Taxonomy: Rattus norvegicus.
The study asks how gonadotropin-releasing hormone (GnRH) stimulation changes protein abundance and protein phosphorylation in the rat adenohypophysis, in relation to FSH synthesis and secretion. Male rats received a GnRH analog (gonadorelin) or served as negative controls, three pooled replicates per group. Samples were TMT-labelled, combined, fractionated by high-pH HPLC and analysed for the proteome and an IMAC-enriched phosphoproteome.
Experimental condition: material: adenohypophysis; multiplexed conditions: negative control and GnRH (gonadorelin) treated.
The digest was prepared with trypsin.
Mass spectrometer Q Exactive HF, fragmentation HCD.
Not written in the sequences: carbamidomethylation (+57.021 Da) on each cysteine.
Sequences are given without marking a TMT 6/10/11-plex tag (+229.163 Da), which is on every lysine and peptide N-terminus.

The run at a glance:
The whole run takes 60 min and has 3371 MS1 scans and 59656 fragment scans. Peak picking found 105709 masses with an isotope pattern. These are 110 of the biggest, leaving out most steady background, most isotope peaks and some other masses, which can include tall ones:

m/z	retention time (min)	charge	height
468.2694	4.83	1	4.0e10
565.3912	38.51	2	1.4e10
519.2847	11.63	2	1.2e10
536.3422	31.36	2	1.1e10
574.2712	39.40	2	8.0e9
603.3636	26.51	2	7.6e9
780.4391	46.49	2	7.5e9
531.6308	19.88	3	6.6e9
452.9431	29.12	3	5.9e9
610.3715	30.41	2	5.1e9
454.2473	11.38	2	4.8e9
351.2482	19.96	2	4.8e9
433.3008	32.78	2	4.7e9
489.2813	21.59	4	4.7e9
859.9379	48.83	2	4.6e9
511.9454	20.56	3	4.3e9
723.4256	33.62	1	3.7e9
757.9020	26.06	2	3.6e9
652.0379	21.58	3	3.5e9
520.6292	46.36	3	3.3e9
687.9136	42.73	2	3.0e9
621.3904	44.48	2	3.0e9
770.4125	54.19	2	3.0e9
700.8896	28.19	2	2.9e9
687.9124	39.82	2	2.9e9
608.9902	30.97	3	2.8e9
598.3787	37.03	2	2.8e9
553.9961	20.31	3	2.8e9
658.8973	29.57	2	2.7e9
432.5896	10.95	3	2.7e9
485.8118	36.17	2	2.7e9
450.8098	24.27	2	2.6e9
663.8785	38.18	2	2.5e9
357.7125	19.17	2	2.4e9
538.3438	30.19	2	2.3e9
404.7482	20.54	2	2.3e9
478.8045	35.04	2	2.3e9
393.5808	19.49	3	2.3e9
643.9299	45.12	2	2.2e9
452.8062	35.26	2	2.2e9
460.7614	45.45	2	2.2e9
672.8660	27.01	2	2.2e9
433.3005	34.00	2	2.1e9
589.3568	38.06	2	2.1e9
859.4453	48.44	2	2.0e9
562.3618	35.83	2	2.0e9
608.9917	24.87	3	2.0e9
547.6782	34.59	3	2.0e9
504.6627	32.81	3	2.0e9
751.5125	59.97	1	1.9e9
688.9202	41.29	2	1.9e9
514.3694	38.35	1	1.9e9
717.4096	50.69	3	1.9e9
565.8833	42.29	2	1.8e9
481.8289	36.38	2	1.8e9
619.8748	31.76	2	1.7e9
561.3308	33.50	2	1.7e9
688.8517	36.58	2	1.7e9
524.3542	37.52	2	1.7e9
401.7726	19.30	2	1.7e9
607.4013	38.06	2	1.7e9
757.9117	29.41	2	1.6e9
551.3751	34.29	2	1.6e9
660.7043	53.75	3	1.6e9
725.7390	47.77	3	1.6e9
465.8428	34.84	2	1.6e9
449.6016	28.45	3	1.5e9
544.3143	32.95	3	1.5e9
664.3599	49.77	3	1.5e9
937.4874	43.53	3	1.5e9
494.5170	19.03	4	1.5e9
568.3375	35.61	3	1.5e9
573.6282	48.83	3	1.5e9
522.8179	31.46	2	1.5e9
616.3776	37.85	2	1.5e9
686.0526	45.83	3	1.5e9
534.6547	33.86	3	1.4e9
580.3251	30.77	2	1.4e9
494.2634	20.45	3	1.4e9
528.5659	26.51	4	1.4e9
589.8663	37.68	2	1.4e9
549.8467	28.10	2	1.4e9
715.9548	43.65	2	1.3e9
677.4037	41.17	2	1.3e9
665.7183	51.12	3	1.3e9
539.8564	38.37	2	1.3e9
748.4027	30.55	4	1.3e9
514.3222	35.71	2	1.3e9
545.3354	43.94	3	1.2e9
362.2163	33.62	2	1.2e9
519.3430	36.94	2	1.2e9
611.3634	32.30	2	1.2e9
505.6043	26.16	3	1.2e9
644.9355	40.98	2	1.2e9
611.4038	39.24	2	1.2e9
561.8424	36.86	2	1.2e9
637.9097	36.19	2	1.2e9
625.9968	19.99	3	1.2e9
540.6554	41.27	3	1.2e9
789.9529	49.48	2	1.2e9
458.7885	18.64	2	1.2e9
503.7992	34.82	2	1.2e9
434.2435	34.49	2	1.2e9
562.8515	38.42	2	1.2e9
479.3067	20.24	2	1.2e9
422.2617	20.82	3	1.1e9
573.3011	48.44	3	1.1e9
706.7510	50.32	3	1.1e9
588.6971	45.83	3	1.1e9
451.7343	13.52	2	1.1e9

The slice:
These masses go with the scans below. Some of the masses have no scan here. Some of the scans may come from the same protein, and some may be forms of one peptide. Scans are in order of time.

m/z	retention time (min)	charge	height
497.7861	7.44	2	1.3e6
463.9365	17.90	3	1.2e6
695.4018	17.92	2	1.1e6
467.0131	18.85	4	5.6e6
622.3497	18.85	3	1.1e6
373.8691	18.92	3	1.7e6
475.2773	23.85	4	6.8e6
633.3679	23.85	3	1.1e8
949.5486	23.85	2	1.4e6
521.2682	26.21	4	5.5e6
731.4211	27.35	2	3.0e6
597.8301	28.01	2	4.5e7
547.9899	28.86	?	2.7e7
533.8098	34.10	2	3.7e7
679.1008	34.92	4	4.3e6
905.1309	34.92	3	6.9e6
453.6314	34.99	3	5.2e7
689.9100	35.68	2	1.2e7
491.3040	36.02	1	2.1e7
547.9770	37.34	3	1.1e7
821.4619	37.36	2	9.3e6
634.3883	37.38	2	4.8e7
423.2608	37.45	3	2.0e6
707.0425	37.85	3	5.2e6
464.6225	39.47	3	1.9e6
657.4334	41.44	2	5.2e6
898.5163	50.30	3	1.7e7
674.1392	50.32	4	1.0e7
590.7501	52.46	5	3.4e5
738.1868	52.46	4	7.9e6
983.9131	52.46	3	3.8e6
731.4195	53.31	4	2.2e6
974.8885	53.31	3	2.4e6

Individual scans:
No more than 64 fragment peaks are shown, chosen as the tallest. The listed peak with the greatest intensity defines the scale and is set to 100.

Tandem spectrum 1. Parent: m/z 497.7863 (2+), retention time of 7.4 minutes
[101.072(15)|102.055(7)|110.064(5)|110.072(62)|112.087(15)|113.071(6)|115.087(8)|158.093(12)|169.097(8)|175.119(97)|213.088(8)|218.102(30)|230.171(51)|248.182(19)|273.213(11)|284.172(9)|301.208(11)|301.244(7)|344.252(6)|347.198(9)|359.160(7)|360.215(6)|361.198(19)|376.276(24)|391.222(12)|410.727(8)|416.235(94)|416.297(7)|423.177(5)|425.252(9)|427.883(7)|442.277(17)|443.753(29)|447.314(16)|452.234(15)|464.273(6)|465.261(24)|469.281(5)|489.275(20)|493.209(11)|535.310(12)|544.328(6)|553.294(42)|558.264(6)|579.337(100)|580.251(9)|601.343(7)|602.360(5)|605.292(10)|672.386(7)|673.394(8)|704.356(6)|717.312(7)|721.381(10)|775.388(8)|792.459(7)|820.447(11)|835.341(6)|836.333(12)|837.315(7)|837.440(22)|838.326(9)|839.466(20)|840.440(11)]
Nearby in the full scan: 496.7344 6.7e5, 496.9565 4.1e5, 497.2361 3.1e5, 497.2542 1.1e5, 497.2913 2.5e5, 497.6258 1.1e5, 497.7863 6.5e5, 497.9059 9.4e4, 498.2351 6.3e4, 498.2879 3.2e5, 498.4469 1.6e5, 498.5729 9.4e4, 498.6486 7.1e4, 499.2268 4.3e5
Marked peaks:
| m/z | ion |
|---|---|
| 579.337 | y5 |
| 175.119 | y1 |
| 416.235 | b2 |
| 110.072 | immonium H |
| 230.171 | tag ion |
| 553.294 | b3 |
| 489.275 | precursor-17^2+ |
| 361.198 | b5^2+ |
| 442.277 | y4 |
| 112.087 | immonium R-17 |
| 158.093 | y1-17 |
| 301.208 | b1 |
| 820.447 | b6 |
| 273.213 | a1 |
| 721.381 | b5 |
| 425.252 | y4-17 |
| 410.727 | b6^2+ |
| 169.097 | PA internal |
| 792.459 | a6 |
Candidate sequences:
* ADHPAVR	0.95
Protein: CGG triplet repeat binding protein 1 (Cggbp1, D4ADB4)

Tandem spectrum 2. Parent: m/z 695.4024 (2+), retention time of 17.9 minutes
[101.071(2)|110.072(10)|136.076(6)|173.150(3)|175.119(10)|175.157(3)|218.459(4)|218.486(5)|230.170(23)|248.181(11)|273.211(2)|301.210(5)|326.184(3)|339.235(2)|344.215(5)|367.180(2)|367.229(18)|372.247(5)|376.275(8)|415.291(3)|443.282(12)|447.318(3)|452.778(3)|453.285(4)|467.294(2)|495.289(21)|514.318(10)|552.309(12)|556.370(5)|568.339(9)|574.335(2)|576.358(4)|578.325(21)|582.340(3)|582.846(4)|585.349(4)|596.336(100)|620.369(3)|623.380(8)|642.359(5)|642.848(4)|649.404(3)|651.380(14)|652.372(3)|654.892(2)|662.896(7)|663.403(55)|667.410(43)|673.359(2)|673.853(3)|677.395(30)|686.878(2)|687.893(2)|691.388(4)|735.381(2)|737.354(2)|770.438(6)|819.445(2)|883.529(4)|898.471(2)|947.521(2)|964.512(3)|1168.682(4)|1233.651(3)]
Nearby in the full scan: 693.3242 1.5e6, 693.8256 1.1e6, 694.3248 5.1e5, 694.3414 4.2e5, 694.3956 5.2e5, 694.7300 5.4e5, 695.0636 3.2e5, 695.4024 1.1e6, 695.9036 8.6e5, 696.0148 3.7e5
Marked peaks:
| m/z | ion |
|---|---|
| 663.403 | precursor-64^2+ |
| 230.170 | tag ion |
| 443.282 | b2 |
| 514.318 | b3 |
| 568.339 | b4-17 |
| 376.275 | y1 |
| 770.438 | b6 |
| 556.370 | y3-64 |
| 344.215 | b1 |
| 585.349 | b4 |
| 620.369 | y3 |
| 415.291 | a2 |
| 947.521 | y7 |
| 101.071 | immonium Q |
| 686.878 | precursor-17^2+ |
Candidate sequences:
* NVAAGQPM(ox)K	0.90
Protein: Ribosome quality control complex subunit NEMF (Nemf, A0A8I6A2E1)

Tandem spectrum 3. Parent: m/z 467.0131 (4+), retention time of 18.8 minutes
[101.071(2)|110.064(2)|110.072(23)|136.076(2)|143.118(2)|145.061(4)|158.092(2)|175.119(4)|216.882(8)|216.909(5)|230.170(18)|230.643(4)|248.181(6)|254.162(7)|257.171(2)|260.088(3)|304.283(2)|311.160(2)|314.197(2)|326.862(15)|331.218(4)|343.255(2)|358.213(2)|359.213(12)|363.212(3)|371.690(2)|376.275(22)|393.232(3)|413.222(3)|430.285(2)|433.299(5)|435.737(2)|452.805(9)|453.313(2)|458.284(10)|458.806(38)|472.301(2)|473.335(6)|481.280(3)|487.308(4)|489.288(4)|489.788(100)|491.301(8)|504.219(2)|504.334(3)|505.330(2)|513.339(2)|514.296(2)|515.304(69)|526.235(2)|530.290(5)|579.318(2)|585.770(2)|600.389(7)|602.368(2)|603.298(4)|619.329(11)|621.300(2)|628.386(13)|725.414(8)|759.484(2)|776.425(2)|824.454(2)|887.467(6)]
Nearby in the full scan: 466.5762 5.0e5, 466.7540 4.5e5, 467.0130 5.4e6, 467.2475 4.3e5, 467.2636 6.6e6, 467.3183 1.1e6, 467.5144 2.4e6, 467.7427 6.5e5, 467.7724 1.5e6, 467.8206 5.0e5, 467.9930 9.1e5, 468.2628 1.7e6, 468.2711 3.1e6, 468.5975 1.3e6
Marked peaks:
| m/z | ion |
|---|---|
| 489.788 | y6^2+ |
| 515.304 | b3 |
| 110.072 | immonium H |
| 376.275 | y1 |
| 230.170 | tag ion |
| 326.862 | y6^3+ |
| 628.386 | b4 |
| 359.213 | b1 |
| 458.284 | b2 |
| 725.414 | y4 |
| 491.301 | y2 |
| 254.162 | PR internal |
| 600.389 | a4 |
| 887.467 | b7 |
| 603.298 | PRPHD internal |
| 487.308 | a3 |
| 145.061 | SG internal |
| 331.218 | a1 |
| 481.280 | y6-17^2+ |
| 413.222 | y9^3+ |
| 363.212 | y4^2+ |
| 260.088 | SGD internal |
| 430.285 | a2 |
Candidate sequences:
* EVGISGDPRPHDK	0.99
Protein: Regulatory factor X5 (Rfx5, A0ABK0L0N8)

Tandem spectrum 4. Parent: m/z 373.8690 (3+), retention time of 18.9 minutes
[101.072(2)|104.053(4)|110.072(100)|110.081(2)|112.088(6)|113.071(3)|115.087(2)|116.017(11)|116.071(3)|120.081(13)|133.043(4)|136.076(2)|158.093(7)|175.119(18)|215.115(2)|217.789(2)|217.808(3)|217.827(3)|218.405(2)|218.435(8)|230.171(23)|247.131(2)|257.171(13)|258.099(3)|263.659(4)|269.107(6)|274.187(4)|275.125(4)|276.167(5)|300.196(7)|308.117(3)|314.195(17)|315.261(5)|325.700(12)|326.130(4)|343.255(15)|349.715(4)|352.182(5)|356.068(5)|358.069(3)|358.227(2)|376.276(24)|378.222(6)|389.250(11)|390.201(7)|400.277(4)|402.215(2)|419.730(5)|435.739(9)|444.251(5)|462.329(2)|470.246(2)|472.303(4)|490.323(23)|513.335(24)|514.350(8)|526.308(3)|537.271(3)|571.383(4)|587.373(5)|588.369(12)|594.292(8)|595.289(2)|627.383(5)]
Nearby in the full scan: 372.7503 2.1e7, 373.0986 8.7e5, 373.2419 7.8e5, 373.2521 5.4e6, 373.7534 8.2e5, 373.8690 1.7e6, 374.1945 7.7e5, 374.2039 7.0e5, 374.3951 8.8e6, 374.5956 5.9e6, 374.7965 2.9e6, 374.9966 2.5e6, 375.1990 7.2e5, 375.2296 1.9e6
Marked peaks:
| m/z | ion |
|---|---|
| 110.072 | immonium H |
| 230.171 | tag ion |
| 175.119 | y1 |
| 120.081 | immonium F |
| 389.250 | y3 |
| 594.292 | b3 |
| 390.201 | b1 |
| 158.093 | y1-17 |
| 112.088 | immonium R-17 |
| 276.167 | y2 |
| 133.043 | immonium C(cam) |
| 263.659 | y4^2+ |
| 526.308 | y4 |
| 537.271 | b2 |
Candidate sequences:
* CFGHLTR	0.99
Protein: Histone deacetylase (Hdac5, A0A8I6G4R8)

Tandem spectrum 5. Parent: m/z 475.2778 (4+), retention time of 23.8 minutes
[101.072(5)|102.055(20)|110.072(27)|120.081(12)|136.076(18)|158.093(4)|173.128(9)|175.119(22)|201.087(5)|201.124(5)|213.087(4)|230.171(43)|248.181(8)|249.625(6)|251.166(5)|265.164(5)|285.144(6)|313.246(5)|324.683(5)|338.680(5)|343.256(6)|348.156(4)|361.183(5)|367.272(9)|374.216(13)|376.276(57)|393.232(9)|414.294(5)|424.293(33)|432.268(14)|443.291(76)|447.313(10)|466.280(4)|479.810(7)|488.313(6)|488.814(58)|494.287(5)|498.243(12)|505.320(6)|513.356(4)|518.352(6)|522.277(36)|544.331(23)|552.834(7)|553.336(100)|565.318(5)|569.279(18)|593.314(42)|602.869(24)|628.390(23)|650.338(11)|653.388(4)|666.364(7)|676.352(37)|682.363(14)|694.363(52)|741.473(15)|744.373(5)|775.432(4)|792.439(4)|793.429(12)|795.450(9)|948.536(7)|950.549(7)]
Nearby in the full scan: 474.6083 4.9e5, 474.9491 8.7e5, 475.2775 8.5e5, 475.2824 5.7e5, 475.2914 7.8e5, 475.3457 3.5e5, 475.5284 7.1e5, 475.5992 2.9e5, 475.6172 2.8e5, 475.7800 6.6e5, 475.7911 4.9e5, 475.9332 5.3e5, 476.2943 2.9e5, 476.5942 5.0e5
Marked peaks:
| m/z | ion |
|---|---|
| 553.336 | y5^2+ |
| 488.814 | y4^2+ |
| 376.276 | y1 |
| 694.363 | b4 |
| 230.171 | tag ion |
| 593.314 | b3 |
| 676.352 | b4-18 |
| 522.277 | b2 |
| 424.293 | y3^2+ |
| 602.869 | y6^2+ |
| 544.331 | y5-18^2+ |
| 102.055 | immonium E |
| 136.076 | immonium Y |
| 793.429 | b5 |
| 173.128 | TV-28 internal |
| 367.272 | y2^2+ |
| 393.232 | b1 |
| 666.364 | a4 |
| 479.810 | y4-18^2+ |
| 494.287 | a2 |
| 201.087 | EA internal |
| 201.124 | TV internal |
| 565.318 | a3 |
| 653.388 | y7^2+ |
Candidate sequences:
* YEATVEENKK	0.99
Protein: RCG31143 (Mycbp, A6IS38)

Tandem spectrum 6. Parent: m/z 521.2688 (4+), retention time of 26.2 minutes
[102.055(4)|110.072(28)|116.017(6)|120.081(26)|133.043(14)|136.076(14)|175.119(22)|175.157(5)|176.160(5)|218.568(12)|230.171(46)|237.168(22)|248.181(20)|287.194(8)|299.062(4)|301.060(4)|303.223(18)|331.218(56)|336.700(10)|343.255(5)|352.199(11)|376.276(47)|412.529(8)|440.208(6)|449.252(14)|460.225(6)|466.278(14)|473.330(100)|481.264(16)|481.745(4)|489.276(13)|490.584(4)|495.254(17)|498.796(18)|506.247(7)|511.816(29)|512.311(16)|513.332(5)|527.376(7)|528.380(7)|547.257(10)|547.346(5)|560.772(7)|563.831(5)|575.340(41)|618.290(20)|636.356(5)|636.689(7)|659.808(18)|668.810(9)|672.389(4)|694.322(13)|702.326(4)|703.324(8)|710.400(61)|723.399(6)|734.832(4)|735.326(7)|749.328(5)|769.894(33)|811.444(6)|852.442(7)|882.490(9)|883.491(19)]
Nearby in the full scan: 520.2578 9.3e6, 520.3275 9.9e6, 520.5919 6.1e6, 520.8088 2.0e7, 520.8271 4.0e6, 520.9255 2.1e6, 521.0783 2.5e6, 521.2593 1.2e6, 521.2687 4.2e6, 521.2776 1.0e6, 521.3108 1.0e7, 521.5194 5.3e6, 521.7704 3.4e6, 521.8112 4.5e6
Marked peaks:
| m/z | ion |
|---|---|
| 473.330 | y2 |
| 376.276 | y1 |
| 230.171 | tag ion |
| 110.072 | immonium H |
| 237.168 | y2^2+ |
| 618.290 | b8^2+ |
| 659.808 | b9-18^2+ |
| 495.254 | b6^2+ |
| 133.043 | immonium C(cam) |
| 668.810 | b9^2+ |
| 412.529 | b8^3+ |
| 560.772 | b7^2+ |
| 852.442 | b5 |
| 723.399 | b4 |
| 102.055 | immonium E |
Candidate sequences:
* NHLEEHMDTCLPK	0.99
Protein: Regulatory factor X5 (Rfx5, A0ABK0L0N8)

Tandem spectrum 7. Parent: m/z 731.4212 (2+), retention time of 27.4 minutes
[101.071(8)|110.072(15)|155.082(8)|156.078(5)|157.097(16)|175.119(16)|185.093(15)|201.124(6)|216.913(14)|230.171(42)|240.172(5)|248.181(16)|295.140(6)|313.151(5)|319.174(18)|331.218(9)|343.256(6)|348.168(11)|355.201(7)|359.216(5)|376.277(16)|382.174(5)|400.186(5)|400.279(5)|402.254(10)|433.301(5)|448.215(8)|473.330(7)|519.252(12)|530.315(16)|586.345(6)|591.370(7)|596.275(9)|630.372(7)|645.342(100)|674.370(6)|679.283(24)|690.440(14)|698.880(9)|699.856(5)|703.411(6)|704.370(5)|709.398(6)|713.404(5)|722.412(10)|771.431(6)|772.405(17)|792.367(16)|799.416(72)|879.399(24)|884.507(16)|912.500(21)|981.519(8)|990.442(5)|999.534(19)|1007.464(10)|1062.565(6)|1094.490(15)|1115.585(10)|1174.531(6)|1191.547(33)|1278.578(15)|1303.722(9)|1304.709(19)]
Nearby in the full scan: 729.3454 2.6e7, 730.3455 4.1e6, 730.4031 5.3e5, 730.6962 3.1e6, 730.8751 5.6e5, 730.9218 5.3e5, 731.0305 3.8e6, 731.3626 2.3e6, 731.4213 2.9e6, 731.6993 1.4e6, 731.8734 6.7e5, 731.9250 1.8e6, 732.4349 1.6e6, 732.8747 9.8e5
Marked peaks:
| m/z | ion |
|---|---|
| 230.171 | tag ion |
| 772.405 | b6 |
| 376.277 | y1 |
| 690.440 | y5 |
| 722.412 | precursor-18^2+ |
| 591.370 | y4 |
| 1062.565 | y9 |
| 586.345 | b4 |
| 400.279 | b2 |
| 433.301 | y2 |
Candidate sequences:
* GLGEADVGTGK	0.90
Protein: N-acetylneuraminate (7)9-O-acetyltransferase (Casd1, M0R6Q0)
Further peaks fit a co-eluting peptide: TAQDPGISPSQSLCAEGSR, 3+, precursor 730.70. Ions: y1 175.119, y3 319.174, y4 448.215, y5 519.252, b3 530.315, b4 645.342, y6 679.283, y7 792.367, b6 799.416, y8 879.399, b7 912.500, b8 999.534, y9 1007.464, y10 1094.490, y11 1191.547, y12 1278.578

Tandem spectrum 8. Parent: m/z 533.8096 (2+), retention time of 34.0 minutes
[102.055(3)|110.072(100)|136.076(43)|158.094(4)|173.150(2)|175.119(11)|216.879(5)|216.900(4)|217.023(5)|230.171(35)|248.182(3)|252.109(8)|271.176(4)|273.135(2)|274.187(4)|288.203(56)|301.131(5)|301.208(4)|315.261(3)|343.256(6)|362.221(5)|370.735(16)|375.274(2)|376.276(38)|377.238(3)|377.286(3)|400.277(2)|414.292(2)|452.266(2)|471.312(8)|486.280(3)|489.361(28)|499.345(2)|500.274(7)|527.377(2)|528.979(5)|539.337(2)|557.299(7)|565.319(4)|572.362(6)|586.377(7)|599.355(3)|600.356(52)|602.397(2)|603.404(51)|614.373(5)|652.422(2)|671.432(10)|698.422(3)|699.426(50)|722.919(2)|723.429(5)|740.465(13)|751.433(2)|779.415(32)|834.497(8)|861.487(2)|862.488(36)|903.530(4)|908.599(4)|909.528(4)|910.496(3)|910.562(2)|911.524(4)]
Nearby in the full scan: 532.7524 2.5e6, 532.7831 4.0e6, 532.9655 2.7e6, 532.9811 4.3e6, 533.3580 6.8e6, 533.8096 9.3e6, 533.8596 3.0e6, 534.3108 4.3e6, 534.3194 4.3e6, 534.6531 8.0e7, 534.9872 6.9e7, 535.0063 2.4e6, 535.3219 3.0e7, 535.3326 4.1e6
Marked peaks:
| m/z | ion |
|---|---|
| 288.203 | y2 |
| 230.171 | tag ion |
| 779.415 | b5 |
| 175.119 | y1 |
| 158.094 | y1-17 |
| 271.176 | y2-17 |
| 565.319 | b3 |
| 377.238 | b1 |
Candidate sequences:
* FSTVDLR	0.80
Protein: Ribosome quality control complex subunit NEMF (Nemf, A0A8I6A2E1), if the peptide is right
Further peaks fit a co-eluting peptide: IGAEVYHNLK, 3+, precursor 534.65. Ions: y1 376.276, b2 400.277, b3 471.312, y2 489.361, b4 600.356, y3 603.404, b5 699.426, y4 740.465, b6 862.488, y5 903.530

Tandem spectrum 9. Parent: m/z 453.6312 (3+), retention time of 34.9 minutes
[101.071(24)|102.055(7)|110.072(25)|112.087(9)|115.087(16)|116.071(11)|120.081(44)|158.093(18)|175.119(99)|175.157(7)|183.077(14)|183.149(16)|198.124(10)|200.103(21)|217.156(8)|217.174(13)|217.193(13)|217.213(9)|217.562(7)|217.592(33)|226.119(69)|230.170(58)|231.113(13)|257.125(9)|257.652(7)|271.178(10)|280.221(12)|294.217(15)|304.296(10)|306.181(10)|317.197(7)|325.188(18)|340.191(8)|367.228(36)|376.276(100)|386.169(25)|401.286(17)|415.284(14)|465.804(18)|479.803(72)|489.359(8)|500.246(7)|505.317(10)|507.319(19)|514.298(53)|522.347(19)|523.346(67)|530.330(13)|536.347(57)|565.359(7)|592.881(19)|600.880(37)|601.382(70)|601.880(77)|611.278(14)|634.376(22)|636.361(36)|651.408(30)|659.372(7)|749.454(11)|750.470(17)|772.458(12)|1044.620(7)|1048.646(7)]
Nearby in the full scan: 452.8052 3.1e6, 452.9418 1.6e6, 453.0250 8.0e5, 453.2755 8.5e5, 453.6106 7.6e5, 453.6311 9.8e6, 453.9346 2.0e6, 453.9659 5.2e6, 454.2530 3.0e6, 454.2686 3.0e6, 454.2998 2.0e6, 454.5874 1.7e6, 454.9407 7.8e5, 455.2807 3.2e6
Marked peaks:
| m/z | ion |
|---|---|
| 175.119 | y1 |
| 479.803 | b4^2+ |
| 230.170 | tag ion |
| 536.347 | b5^2+ |
| 592.881 | b6^2+ |
| 158.093 | y1-17 |
| 401.286 | y3 |
| 294.217 | b1^2+ |
| 415.284 | b3^2+ |
| 530.330 | y4 |
| 772.458 | y6 |
| 271.178 | y2-17 |
| 112.087 | immonium R-17 |
| 102.055 | immonium E |
| 659.372 | y5 |
Candidate sequences:
* KLEELIR	0.50
* KLEEIIR	0.25
* KLEEILR	0.25
Leucine and isoleucine cannot be told apart here.
Protein: SKI2 subunit of superkiller complex (Skic2, A0ABK0KVJ4)

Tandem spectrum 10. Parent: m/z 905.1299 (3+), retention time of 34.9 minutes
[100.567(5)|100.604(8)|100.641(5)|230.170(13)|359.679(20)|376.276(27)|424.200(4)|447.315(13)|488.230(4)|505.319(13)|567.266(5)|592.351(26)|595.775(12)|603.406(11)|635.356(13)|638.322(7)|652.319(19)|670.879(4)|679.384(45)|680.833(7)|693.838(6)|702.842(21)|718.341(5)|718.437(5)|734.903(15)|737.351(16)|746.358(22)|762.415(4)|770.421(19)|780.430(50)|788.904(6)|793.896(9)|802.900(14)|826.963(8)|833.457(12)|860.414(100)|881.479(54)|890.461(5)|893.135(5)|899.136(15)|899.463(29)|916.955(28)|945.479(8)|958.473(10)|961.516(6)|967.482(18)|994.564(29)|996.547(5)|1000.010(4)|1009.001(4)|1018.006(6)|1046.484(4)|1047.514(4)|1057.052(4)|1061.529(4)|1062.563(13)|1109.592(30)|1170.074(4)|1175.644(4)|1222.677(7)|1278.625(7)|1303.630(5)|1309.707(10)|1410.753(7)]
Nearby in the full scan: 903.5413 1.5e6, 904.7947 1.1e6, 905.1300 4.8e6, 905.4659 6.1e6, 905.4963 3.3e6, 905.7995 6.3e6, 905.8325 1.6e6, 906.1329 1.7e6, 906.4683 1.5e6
Marked peaks:
| m/z | ion |
|---|---|
| 860.414 | b14^2+ |
| 881.479 | y6 |
| 780.430 | y5 |
| 679.384 | y4 |
| 1109.592 | y8 |
| 899.463 | precursor-17^3+ |
| 994.564 | y7 |
| 916.955 | b15^2+ |
| 376.276 | y1 |
| 592.351 | y3 |
| 746.358 | b12^2+ |
| 702.842 | b11^2+ |
| 359.679 | b4^2+ |
| 652.319 | b10^2+ |
| 967.482 | b16^2+ |
| 737.351 | b12-18^2+ |
| 802.900 | b13^2+ |
| 230.170 | tag ion |
| 505.319 | y2 |
| 595.775 | b9^2+ |
| 1309.707 | y10 |
| 958.473 | b16-18^2+ |
| 793.896 | b13-18^2+ |
| 1222.677 | y9 |
| 1410.753 | y11 |
| 1018.006 | b17^2+ |
| 693.838 | b11-18^2+ |
| 567.266 | b8^2+ |
| 1303.630 | b10 |
| 1009.001 | b17-18^2+ |
| 1061.529 | b18^2+ |
| 424.200 | b5^2+ |
| 1047.514 | y18-17^2+ |
| 1046.484 | b7 |
| 488.230 | b6^2+ |
Candidate sequences:
* GRCDEQASGLTSLDLTTSSEK	0.99
Protein: SKI2 subunit of superkiller complex (Skic2, A0ABK0KVJ4)

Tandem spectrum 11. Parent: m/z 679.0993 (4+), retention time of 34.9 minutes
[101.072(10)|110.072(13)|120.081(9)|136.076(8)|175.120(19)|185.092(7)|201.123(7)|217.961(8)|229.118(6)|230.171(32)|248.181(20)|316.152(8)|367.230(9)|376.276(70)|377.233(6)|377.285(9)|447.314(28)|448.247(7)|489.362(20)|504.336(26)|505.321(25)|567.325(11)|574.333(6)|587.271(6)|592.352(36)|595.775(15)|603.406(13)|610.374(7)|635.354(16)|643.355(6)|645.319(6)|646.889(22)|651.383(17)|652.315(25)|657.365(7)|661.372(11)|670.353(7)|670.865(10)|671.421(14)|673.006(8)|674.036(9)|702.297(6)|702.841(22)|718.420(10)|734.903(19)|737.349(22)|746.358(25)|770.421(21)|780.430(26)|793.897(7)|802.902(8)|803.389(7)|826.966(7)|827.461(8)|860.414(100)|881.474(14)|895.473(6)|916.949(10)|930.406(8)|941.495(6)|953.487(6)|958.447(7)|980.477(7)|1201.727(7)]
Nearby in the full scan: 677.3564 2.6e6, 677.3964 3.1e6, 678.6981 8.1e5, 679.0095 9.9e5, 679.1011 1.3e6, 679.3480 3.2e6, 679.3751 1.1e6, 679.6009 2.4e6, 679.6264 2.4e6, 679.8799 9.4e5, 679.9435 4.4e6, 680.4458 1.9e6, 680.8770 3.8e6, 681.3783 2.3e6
Same neutral mass as scan 10, at another charge and at about the same time. Shared peaks include scan 10's b13^2+, b14^2+, b15^2+, y1, y2, y3, y5 and y6.
Marked peaks:
| m/z | ion |
|---|---|
| 860.414 | b14^2+ |
| 376.276 | y1 |
| 592.352 | y3 |
| 230.171 | tag ion |
| 780.430 | y5 |
| 505.321 | y2 |
| 746.358 | b12^2+ |
| 652.315 | b10^2+ |
| 737.349 | b12-18^2+ |
| 702.841 | b11^2+ |
| 595.775 | b9^2+ |
| 881.474 | y6 |
| 661.372 | y4-18 |
| 916.949 | b15^2+ |
| 101.072 | immonium Q |
| 802.902 | b13^2+ |
| 316.152 | SLD internal |
| 201.123 | SL internal |
| 793.897 | b13-18^2+ |
| 229.118 | LD internal |
Candidate sequences:
* GRCDEQASGLTSLDLTTSSEK	0.99
Protein: SKI2 subunit of superkiller complex (Skic2, A0ABK0KVJ4)

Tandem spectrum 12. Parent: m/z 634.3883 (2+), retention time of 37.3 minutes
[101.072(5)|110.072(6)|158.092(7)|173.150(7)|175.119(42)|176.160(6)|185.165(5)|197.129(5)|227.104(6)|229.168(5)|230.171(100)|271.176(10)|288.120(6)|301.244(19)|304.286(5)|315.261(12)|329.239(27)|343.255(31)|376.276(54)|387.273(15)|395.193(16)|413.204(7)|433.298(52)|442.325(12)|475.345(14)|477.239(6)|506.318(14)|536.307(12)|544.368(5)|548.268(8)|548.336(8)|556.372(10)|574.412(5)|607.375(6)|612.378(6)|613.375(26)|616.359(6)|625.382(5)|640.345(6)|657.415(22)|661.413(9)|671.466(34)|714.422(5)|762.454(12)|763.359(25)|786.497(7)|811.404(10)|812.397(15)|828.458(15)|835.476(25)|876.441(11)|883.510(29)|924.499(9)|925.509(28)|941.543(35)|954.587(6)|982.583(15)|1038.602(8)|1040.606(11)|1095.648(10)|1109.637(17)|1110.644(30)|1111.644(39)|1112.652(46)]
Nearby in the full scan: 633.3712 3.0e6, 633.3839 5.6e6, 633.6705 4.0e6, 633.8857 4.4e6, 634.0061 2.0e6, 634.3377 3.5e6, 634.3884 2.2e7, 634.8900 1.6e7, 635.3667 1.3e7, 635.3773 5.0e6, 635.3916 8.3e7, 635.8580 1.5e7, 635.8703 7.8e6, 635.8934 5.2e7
Marked peaks:
| m/z | ion |
|---|---|
| 230.171 | tag ion |
| 376.276 | y1 |
| 433.298 | y2 |
| 343.255 | b1 |
| 835.476 | b5 |
| 506.318 | b2 |
| 315.261 | a1 |
| 762.454 | y5 |
| 661.413 | y4 |
| 625.382 | precursor-18^2+ |
Candidate sequences:
* LYTLDGK	0.99
Protein: Neuronal migration protein doublecortin (Dcx, Q9ESI7)

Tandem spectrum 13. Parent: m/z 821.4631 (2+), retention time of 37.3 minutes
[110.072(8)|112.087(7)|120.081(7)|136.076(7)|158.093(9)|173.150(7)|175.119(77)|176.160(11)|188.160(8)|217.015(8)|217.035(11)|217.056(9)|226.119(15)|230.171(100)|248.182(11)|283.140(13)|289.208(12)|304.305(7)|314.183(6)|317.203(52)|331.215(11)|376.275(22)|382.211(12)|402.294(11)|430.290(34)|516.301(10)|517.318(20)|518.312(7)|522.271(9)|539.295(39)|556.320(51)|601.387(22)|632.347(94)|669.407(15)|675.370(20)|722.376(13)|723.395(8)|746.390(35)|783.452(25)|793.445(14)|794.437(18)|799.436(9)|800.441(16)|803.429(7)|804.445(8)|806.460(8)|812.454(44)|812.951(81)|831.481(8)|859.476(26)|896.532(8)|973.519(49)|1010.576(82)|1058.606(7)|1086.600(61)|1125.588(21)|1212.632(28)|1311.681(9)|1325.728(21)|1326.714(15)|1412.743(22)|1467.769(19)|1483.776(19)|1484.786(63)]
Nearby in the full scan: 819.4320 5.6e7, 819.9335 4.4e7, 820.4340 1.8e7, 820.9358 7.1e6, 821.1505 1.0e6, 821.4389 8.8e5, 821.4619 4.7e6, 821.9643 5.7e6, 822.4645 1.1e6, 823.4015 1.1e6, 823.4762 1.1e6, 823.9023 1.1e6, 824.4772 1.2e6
Marked peaks:
| m/z | ion |
|---|---|
| 230.171 | tag ion |
| 632.347 | b4 |
| 1010.576 | y9 |
| 812.951 | precursor-17^2+ |
| 175.119 | y1 |
| 1086.600 | b8 |
| 317.203 | b1 |
| 556.320 | y5 |
| 973.519 | b7 |
| 812.454 | precursor-18^2+ |
| 539.295 | y5-17 |
| 746.390 | b5 |
| 430.290 | b2 |
| 1212.632 | y11 |
| 859.476 | b6 |
| 783.452 | y7 |
| 1325.728 | y12 |
| 517.318 | b3 |
| 669.407 | y6 |
| 226.119 | PQ internal |
| 283.140 | PQG internal |
| 382.211 | PQGV internal |
| 289.208 | a1 |
| 402.294 | a2 |
| 158.093 | y1-17 |
| 896.532 | y8 |
| 831.481 | a6 |
| 1058.606 | a8 |
| 112.087 | immonium R-17 |
| 314.183 | y3-17 |
Candidate sequences:
* SLSDNINLPQGVR	0.99
Protein: a variant or close relative of Neuronal migration protein doublecortin (Dcx, Q9ESI7)

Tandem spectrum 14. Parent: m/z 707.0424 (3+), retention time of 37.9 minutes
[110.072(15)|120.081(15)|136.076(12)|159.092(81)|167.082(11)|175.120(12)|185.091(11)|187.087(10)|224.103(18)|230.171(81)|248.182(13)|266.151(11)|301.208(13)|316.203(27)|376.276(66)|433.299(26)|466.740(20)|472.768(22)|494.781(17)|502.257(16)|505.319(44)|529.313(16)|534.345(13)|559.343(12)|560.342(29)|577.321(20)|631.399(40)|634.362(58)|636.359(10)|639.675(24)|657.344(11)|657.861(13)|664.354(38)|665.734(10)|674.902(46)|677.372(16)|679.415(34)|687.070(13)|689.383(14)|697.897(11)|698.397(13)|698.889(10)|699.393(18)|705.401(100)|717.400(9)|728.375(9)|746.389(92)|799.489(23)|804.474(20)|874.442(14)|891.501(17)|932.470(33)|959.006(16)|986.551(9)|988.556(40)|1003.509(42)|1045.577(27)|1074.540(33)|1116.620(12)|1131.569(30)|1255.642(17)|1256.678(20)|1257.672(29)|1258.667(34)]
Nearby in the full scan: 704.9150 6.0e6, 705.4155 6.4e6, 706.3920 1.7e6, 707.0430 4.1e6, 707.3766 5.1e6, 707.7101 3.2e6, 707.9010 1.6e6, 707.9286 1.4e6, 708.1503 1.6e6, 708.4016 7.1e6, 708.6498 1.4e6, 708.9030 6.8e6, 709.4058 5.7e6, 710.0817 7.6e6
Marked peaks:
| m/z | ion |
|---|---|
| 705.401 | y4 |
| 746.389 | b6 |
| 159.092 | immonium W |
| 230.171 | tag ion |
| 376.276 | y1 |
| 634.362 | y3 |
| 505.319 | y2 |
| 1003.509 | b8 |
| 988.556 | y7 |
| 932.470 | b7 |
| 1074.540 | b9 |
| 1131.569 | b10 |
| 1045.577 | y8 |
| 804.474 | y5 |
| 494.781 | y7^2+ |
| 891.501 | y6 |
| 1116.620 | y9 |
| 167.082 | PS-18 internal |
| 185.091 | PS internal |
| 657.344 | b5-18 |
| 728.375 | b6-18 |
Candidate sequences:
* DVGSSAWAAGPSVAEEK	0.99
Protein: Protein phosphatase 6, regulatory subunit 2 (Ppp6r2, A0A0G2JV49)

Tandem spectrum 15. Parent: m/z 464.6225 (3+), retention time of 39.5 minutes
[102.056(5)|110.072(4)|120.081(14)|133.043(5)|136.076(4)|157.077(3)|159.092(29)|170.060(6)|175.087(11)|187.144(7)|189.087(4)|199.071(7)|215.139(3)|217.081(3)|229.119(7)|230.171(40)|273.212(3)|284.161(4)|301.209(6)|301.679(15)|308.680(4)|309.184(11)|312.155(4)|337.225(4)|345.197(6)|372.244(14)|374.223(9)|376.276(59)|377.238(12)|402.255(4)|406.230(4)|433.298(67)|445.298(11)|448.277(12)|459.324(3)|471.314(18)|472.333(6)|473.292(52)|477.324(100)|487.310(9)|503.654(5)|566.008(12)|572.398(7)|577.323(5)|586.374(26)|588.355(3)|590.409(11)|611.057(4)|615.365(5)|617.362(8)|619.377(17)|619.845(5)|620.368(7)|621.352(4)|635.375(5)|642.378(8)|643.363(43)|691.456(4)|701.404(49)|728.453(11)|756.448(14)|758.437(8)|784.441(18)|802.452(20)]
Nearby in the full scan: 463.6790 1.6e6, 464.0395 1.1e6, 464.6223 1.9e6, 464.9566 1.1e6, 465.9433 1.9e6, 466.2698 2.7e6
Marked peaks:
| m/z | ion |
|---|---|
| 477.324 | y2 |
| 376.276 | y1 |
| 473.292 | b3 |
| 701.404 | b5 |
| 230.171 | tag ion |
| 586.374 | b4 |
| 802.452 | b6 |
| 784.441 | b6-18 |
| 445.298 | a3 |
| 590.409 | y3 |
| 374.223 | b2 |
| 199.071 | DT-18 internal |
| 187.144 | TL-28 internal |
| 229.119 | LD internal |
| 572.398 | y3-18 |
| 189.087 | DT-28 internal |
| 691.456 | y4 |
| 337.225 | y4-18^2+ |
| 215.139 | TL internal |
| 217.081 | DT internal |
Candidate sequences:
* SGVLDTLTK	0.99
Protein: RCG31143 (Mycbp, A6IS38)

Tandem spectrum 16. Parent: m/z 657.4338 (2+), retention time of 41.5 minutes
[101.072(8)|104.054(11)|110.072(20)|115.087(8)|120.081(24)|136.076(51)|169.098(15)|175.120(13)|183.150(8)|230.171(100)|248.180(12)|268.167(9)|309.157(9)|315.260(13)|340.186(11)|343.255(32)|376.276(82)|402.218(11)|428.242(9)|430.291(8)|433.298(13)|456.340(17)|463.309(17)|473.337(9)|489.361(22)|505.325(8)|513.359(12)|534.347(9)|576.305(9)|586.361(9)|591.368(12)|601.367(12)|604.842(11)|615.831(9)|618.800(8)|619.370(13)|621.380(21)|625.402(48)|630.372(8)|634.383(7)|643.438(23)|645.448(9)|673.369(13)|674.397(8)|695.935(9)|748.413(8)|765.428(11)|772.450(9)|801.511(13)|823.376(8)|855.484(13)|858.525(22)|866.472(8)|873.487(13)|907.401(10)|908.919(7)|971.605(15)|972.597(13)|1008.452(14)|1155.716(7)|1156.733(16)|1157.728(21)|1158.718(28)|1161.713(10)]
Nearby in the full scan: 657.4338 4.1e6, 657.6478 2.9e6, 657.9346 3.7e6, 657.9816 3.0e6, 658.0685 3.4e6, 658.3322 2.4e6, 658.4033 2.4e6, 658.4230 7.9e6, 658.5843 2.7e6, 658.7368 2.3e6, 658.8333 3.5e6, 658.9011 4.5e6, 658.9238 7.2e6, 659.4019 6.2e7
Marked peaks:
| m/z | ion |
|---|---|
| 230.171 | tag ion |
| 376.276 | y1 |
| 343.255 | b1 |
| 858.525 | y6 |
| 456.340 | b2 |
| 971.605 | y7 |
| 801.511 | y5 |
| 315.260 | a1 |
| 513.359 | b3 |
| 591.368 | y3 |
| 268.167 | LGP internal |
| 101.072 | immonium Q |
Candidate sequences:
* LLGPISQK	0.98
Protein: Histone deacetylase (Hdac5, A0A8I6G4R8)

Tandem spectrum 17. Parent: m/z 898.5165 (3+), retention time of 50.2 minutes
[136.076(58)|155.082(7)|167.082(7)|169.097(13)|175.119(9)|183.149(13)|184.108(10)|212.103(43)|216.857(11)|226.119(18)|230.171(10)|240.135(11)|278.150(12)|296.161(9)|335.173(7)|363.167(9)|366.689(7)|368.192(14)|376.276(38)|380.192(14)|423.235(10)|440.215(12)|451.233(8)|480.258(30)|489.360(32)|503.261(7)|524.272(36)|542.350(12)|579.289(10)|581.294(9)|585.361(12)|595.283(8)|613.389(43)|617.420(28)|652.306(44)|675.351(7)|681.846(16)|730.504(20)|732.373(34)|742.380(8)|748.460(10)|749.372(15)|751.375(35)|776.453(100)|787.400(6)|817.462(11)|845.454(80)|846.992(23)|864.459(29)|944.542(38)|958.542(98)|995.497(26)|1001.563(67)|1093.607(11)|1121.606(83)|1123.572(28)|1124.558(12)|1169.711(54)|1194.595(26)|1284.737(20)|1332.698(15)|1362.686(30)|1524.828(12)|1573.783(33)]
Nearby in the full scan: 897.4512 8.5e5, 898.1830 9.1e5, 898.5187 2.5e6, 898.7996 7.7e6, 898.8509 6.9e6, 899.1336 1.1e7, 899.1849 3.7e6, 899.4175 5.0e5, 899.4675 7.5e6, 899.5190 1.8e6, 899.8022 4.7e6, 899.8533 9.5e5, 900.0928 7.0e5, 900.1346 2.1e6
Marked peaks:
| m/z | ion |
|---|---|
| 776.453 | b5 |
| 1001.563 | b8 |
| 136.076 | immonium Y |
| 1169.711 | y8 |
| 613.389 | b4 |
| 944.542 | b7 |
| 376.276 | y1 |
| 524.272 | PPTLD internal |
| 489.360 | y2 |
| 617.420 | y3 |
| 846.992 | y13^2+ |
| 730.504 | y4 |
| 1284.737 | y9 |
| 226.119 | PAG internal |
| 440.215 | DPIN internal |
| 542.350 | b3 |
| 278.150 | PPT-18 internal |
| 585.361 | y8^2+ |
| 1524.828 | b13 |
| 748.460 | a5 |
| 230.171 | tag ion |
| 363.167 | QAY internal |
| 296.161 | PPT internal |
Candidate sequences:
* LAQAYPAGPPTLDPINDLQLK	0.99
Protein: SKI2 subunit of superkiller complex (Skic2, A0ABK0KVJ4)

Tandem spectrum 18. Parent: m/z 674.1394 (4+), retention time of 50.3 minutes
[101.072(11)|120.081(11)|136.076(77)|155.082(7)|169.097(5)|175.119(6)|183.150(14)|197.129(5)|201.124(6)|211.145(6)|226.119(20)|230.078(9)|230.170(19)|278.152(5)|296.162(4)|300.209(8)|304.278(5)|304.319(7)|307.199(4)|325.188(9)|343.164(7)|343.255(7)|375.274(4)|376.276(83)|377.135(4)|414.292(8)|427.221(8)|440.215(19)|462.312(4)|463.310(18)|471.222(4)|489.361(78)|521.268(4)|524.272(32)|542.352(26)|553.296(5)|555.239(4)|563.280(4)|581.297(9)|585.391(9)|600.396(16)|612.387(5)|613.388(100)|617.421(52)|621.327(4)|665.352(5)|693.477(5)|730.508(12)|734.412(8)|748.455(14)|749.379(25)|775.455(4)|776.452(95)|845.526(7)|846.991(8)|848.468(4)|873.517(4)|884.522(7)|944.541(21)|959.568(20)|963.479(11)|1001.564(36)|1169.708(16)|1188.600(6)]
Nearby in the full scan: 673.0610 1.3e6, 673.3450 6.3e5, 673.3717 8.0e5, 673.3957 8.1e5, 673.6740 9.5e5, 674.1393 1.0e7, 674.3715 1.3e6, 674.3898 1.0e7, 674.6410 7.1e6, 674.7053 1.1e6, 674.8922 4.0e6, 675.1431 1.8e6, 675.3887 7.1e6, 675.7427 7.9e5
Same neutral mass as scan 17, at another charge and at about the same time. Shared peaks include that scan's b7, b8, y1, y2, y3, y4, y8 and y13^2+.
Marked peaks:
| m/z | ion |
|---|---|
| 613.388 | b4 |
| 776.452 | b5 |
| 376.276 | y1 |
| 489.361 | y2 |
| 136.076 | immonium Y |
| 617.421 | y3 |
| 1001.564 | b8 |
| 524.272 | PPTLD internal |
| 542.352 | b3 |
| 944.541 | b7 |
| 959.568 | y6 |
| 226.119 | PAG internal |
| 230.170 | tag ion |
| 440.215 | DPIN internal |
| 1169.708 | y8 |
| 600.396 | y3-17 |
| 748.455 | a5 |
| 183.150 | PI-28 internal |
| 730.508 | y4 |
| 101.072 | immonium Q |
| 325.188 | PIN internal |
| 230.078 | ND internal |
| 585.391 | a4 |
| 414.292 | b2 |
| 846.991 | y13^2+ |
| 427.221 | PTLD internal |
| 343.255 | b1 |
| 343.164 | IND internal |
| 845.526 | y5 |
| 155.082 | GP internal |
| 211.145 | PI internal |
| 169.097 | PA internal |
| 278.152 | PPT-18 internal |
| 553.296 | PINDL internal |
| 621.327 | PPTLDP internal |
| 296.162 | PPT internal |
| 471.222 | NDLQ internal |
Candidate sequences:
* LAQAYPAGPPTLDPINDLQLK	0.99
Protein: SKI2 subunit of superkiller complex (Skic2, A0ABK0KVJ4)

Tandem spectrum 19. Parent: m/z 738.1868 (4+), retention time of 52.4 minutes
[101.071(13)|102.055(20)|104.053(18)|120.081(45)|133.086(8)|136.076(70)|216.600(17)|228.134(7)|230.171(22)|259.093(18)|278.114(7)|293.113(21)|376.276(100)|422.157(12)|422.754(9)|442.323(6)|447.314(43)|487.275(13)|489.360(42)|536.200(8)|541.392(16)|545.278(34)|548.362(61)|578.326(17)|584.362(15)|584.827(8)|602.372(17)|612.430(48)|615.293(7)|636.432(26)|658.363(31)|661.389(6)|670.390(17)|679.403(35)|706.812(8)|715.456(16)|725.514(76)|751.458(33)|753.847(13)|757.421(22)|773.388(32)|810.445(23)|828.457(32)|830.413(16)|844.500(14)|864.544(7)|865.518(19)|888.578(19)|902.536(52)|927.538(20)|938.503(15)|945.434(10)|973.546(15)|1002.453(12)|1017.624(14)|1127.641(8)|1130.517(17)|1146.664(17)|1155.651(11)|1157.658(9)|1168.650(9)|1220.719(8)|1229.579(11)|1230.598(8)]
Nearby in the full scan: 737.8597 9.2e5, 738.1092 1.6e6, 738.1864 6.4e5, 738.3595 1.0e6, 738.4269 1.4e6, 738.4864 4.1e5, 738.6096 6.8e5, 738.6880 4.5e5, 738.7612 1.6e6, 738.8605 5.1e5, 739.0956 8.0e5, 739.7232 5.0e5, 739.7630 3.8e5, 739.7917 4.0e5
Marked peaks:
| m/z | ion |
|---|---|
| 376.276 | y1 |
| 725.514 | b5 |
| 136.076 | immonium Y |
| 902.536 | y12^2+ |
| 612.430 | b4 |
| 120.081 | immonium F |
| 489.360 | y2 |
| 751.458 | y4 |
| 636.432 | y3 |
| 230.171 | tag ion |
| 293.113 | YE internal |
| 102.055 | immonium E |
| 865.518 | b11^2+ |
| 888.578 | b6 |
| 259.093 | EE internal |
| 1146.664 | b8 |
| 541.392 | b3 |
| 584.362 | PEK internal |
| 1017.624 | b7 |
| 422.157 | YEE internal |
| 1157.658 | b17^2+ |
| 1220.719 | y9 |
| 864.544 | y5 |
| 442.323 | b2 |
Candidate sequences:
* VLVALYEEPEKPTSALDFLK	0.99
Protein: RCG31143 (Mycbp, A6IS38)
Further peaks fit a co-eluting peptide: SSVVIEELSLVASPTLSPR, 3+, precursor 738.43. Ions: b4 602.372, y6 670.390, b5 715.456, y7 757.421, y8 828.457, b6 844.500, b7 973.546, y11 1127.641

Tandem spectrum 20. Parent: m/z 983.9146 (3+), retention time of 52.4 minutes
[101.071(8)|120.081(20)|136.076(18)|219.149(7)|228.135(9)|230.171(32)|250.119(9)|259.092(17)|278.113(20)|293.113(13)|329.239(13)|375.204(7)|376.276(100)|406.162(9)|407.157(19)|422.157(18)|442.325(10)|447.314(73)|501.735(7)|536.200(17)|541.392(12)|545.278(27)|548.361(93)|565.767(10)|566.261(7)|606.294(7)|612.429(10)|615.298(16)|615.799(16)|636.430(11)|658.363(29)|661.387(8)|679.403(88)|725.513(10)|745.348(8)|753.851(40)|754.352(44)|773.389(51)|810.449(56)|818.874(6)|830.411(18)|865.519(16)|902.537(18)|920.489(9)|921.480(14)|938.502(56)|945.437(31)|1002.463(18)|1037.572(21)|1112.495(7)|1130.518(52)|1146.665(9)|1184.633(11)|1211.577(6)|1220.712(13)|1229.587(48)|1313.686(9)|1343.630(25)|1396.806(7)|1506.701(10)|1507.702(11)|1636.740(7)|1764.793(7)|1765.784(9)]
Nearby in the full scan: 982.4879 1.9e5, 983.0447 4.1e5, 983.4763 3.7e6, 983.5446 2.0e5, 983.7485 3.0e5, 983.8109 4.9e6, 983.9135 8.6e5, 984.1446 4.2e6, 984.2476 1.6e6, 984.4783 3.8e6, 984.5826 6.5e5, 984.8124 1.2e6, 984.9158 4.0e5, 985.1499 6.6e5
Same neutral mass as scan 19, in a different charge state and at about the same time. Shared peaks include that scan's b4, b5, b8, b11^2+, y1, y3, y9 and y12^2+.
Marked peaks:
| m/z | ion |
|---|---|
| 376.276 | y1 |
| 230.171 | tag ion |
| 120.081 | immonium F |
| 136.076 | immonium Y |
| 902.537 | y12^2+ |
| 865.519 | b11^2+ |
| 329.239 | b1 |
| 1220.712 | y9 |
| 541.392 | b3 |
| 636.430 | y3 |
| 612.429 | b4 |
| 442.325 | b2 |
| 725.513 | b5 |
| 1146.665 | b8 |
Candidate sequences:
* VLVALYEEPEKPTSALDFLK	0.90
Protein: RCG31143 (Mycbp, A6IS38)

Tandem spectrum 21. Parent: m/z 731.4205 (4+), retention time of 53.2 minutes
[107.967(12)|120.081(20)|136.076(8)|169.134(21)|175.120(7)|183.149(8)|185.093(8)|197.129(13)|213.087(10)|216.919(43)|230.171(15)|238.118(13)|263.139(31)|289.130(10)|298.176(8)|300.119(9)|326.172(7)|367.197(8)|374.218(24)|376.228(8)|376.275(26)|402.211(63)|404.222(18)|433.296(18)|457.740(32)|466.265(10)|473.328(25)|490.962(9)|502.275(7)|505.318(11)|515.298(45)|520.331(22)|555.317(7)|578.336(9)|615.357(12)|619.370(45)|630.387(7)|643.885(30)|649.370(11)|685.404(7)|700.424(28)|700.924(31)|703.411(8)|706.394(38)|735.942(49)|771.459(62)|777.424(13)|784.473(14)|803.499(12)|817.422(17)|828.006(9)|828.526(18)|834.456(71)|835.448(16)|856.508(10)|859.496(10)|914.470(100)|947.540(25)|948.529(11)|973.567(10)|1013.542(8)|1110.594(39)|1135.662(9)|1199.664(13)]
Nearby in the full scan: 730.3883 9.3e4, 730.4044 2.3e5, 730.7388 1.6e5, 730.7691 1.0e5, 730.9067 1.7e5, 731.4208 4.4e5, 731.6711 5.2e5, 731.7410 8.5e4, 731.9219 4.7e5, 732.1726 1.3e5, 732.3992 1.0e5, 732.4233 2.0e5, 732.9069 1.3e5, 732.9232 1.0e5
Marked peaks:
| m/z | ion |
|---|---|
| 914.470 | y8 |
| 771.459 | b10^2+ |
| 735.942 | b9^2+ |
| 1110.594 | y10 |
| 457.740 | y8^2+ |
| 700.924 | b8^2+ isotope |
| 643.885 | b7^2+ |
| 700.424 | b8^2+ |
| 374.218 | y3 |
| 817.422 | y7 |
| 230.171 | tag ion |
| 803.499 | b3 |
| 615.357 | y5 |
| 856.508 | b12^2+ |
| 828.006 | b11^2+ |
| 578.336 | b6-18^2+ |
| 300.119 | PSD internal |
| 1013.542 | y9 |
| 298.176 | TPV internal |
| 175.120 | y1 |
| 502.275 | y4 |
Candidate sequences:
* KTDPWSLLAALGTPVPSDLQAQR	0.99
Protein: SKI2 subunit of superkiller complex (Skic2, A0ABK0KVJ4)

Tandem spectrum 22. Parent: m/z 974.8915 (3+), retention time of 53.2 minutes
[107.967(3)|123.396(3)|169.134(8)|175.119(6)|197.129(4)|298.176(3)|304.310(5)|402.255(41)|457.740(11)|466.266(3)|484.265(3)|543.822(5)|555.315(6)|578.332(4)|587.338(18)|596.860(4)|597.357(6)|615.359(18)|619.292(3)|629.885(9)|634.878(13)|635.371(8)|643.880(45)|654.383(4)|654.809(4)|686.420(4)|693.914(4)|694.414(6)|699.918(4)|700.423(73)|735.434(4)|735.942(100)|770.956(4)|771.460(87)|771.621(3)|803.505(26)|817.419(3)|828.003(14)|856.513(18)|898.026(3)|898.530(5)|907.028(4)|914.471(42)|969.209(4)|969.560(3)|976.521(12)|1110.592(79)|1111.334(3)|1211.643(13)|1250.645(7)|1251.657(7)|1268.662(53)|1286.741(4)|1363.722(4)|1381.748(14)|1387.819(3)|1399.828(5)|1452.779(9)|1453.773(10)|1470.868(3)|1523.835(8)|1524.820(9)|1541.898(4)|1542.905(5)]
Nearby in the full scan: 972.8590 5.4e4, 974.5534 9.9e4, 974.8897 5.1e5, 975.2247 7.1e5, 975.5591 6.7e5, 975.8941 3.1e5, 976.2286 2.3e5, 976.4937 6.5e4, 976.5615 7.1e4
Same neutral mass as scan 21, at another charge and at about the same time. The peaks in common include scan 21's b11^2+, b12^2+, y1, y5, y7, y8, y8^2+ and y10.
Marked peaks:
| m/z | ion |
|---|---|
| 735.942 | b9^2+ |
| 771.460 | b10^2+ |
| 1110.592 | y10 |
| 700.423 | b8^2+ |
| 1268.662 | y12 |
| 643.880 | b7^2+ |
| 914.471 | y8 |
| 402.255 | b3^2+ |
| 803.505 | b3 |
| 587.338 | b6^2+ |
| 615.359 | y5 |
| 856.513 | b12^2+ |
| 828.003 | b11^2+ |
| 1381.748 | y13 |
| 634.878 | b7-18^2+ |
| 1211.643 | y11 |
| 457.740 | y8^2+ |
| 1453.773 | y14 isotope |
| 1452.779 | y14 |
| 169.134 | PV-28 internal |
| 635.371 | b7-17^2+ |
| 1251.657 | y12-18 isotope |
| 1250.645 | y12-18 |
| 175.119 | y1 |
| 543.822 | b5^2+ |
| 1399.828 | b8 |
| 898.530 | b13-17^2+ |
| 907.028 | b13^2+ |
| 969.209 | precursor-17^3+ |
| 578.332 | b6-18^2+ |
| 197.129 | PV internal |
| 817.419 | y7 |
| 898.026 | b13-18^2+ |
| 1470.868 | b9 |
| 484.265 | y4-18 |
| 298.176 | TPV internal |
Candidate sequences:
* KTDPWSLLAALGTPVPSDLQAQR	0.99
Protein: SKI2 subunit of superkiller complex (Skic2, A0ABK0KVJ4)

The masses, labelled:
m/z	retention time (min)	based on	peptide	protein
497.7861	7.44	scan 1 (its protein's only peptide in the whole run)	ADHPAVR	Cggbp1 (rests on one peptide)
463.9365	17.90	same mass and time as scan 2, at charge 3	NVAAGQPM(ox)K	Nemf
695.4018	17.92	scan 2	NVAAGQPM(ox)K	Nemf
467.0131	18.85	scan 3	EVGISGDPRPHDK	Rfx5
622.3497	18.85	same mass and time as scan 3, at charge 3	EVGISGDPRPHDK	Rfx5
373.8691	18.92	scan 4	CFGHLTR	Hdac5
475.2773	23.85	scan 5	YEATVEENKK	Mycbp
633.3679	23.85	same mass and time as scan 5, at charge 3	YEATVEENKK	Mycbp
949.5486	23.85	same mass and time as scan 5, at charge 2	YEATVEENKK	Mycbp
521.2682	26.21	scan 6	NHLEEHMDTCLPK	Rfx5
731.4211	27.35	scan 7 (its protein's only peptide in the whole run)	GLGEADVGTGK	Casd1 (rests on one peptide)
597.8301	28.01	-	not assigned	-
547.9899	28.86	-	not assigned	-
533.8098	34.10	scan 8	FSTVDLR (uncertain)	Nemf, if the peptide is right
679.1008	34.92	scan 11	GRCDEQASGLTSLDLTTSSEK	Skic2
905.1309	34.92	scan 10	GRCDEQASGLTSLDLTTSSEK	Skic2
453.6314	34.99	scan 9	KLEELIR (I or L uncertain)	Skic2
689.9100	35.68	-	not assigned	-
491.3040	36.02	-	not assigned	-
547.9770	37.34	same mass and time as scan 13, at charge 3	SLSDNINLPQGVR	a variant or close relative of Dcx
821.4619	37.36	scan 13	SLSDNINLPQGVR	a variant or close relative of Dcx
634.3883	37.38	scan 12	LYTLDGK	Dcx
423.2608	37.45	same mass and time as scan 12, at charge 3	LYTLDGK	Dcx
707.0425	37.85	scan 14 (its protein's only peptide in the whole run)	DVGSSAWAAGPSVAEEK	Ppp6r2 (rests on one peptide)
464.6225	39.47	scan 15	SGVLDTLTK	Mycbp
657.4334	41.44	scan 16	LLGPISQK	Hdac5
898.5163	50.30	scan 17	LAQAYPAGPPTLDPINDLQLK	Skic2
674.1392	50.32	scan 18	LAQAYPAGPPTLDPINDLQLK	Skic2
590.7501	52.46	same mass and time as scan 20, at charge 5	VLVALYEEPEKPTSALDFLK	Mycbp
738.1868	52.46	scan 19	VLVALYEEPEKPTSALDFLK	Mycbp
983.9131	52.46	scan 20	VLVALYEEPEKPTSALDFLK	Mycbp
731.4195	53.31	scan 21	KTDPWSLLAALGTPVPSDLQAQR	Skic2
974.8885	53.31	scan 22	KTDPWSLLAALGTPVPSDLQAQR	Skic2

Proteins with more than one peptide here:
- Scans 3 and 6: 2 peptides of Regulatory factor X5 (Rfx5, A0ABK0L0N8). These scans cover residues 132-144 and 517-529 of its 716 residues.
- Scans 4 and 16: 2 peptides of Histone deacetylase (Hdac5, A0A8I6G4R8). These scans cover residues 759-766 and 974-980 of its 1114 residues.
- Scans 5, 15, 19 and 20: 3 peptides of RCG31143 (Mycbp, A6IS38). These scans cover residues 21-49 and 76-85 of its 103 residues.
- Scans 9, 10, 11, 17, 18, 21 and 22: 4 peptides of SKI2 subunit of superkiller complex (Skic2, A0ABK0KVJ4). These scans cover residues 84-106, 574-594, 969-989 and 1002-1008 of its 1244 residues.
- Scans 12 and 13: 2 peptides of Neuronal migration protein doublecortin (Dcx, Q9ESI7) or of its close relatives.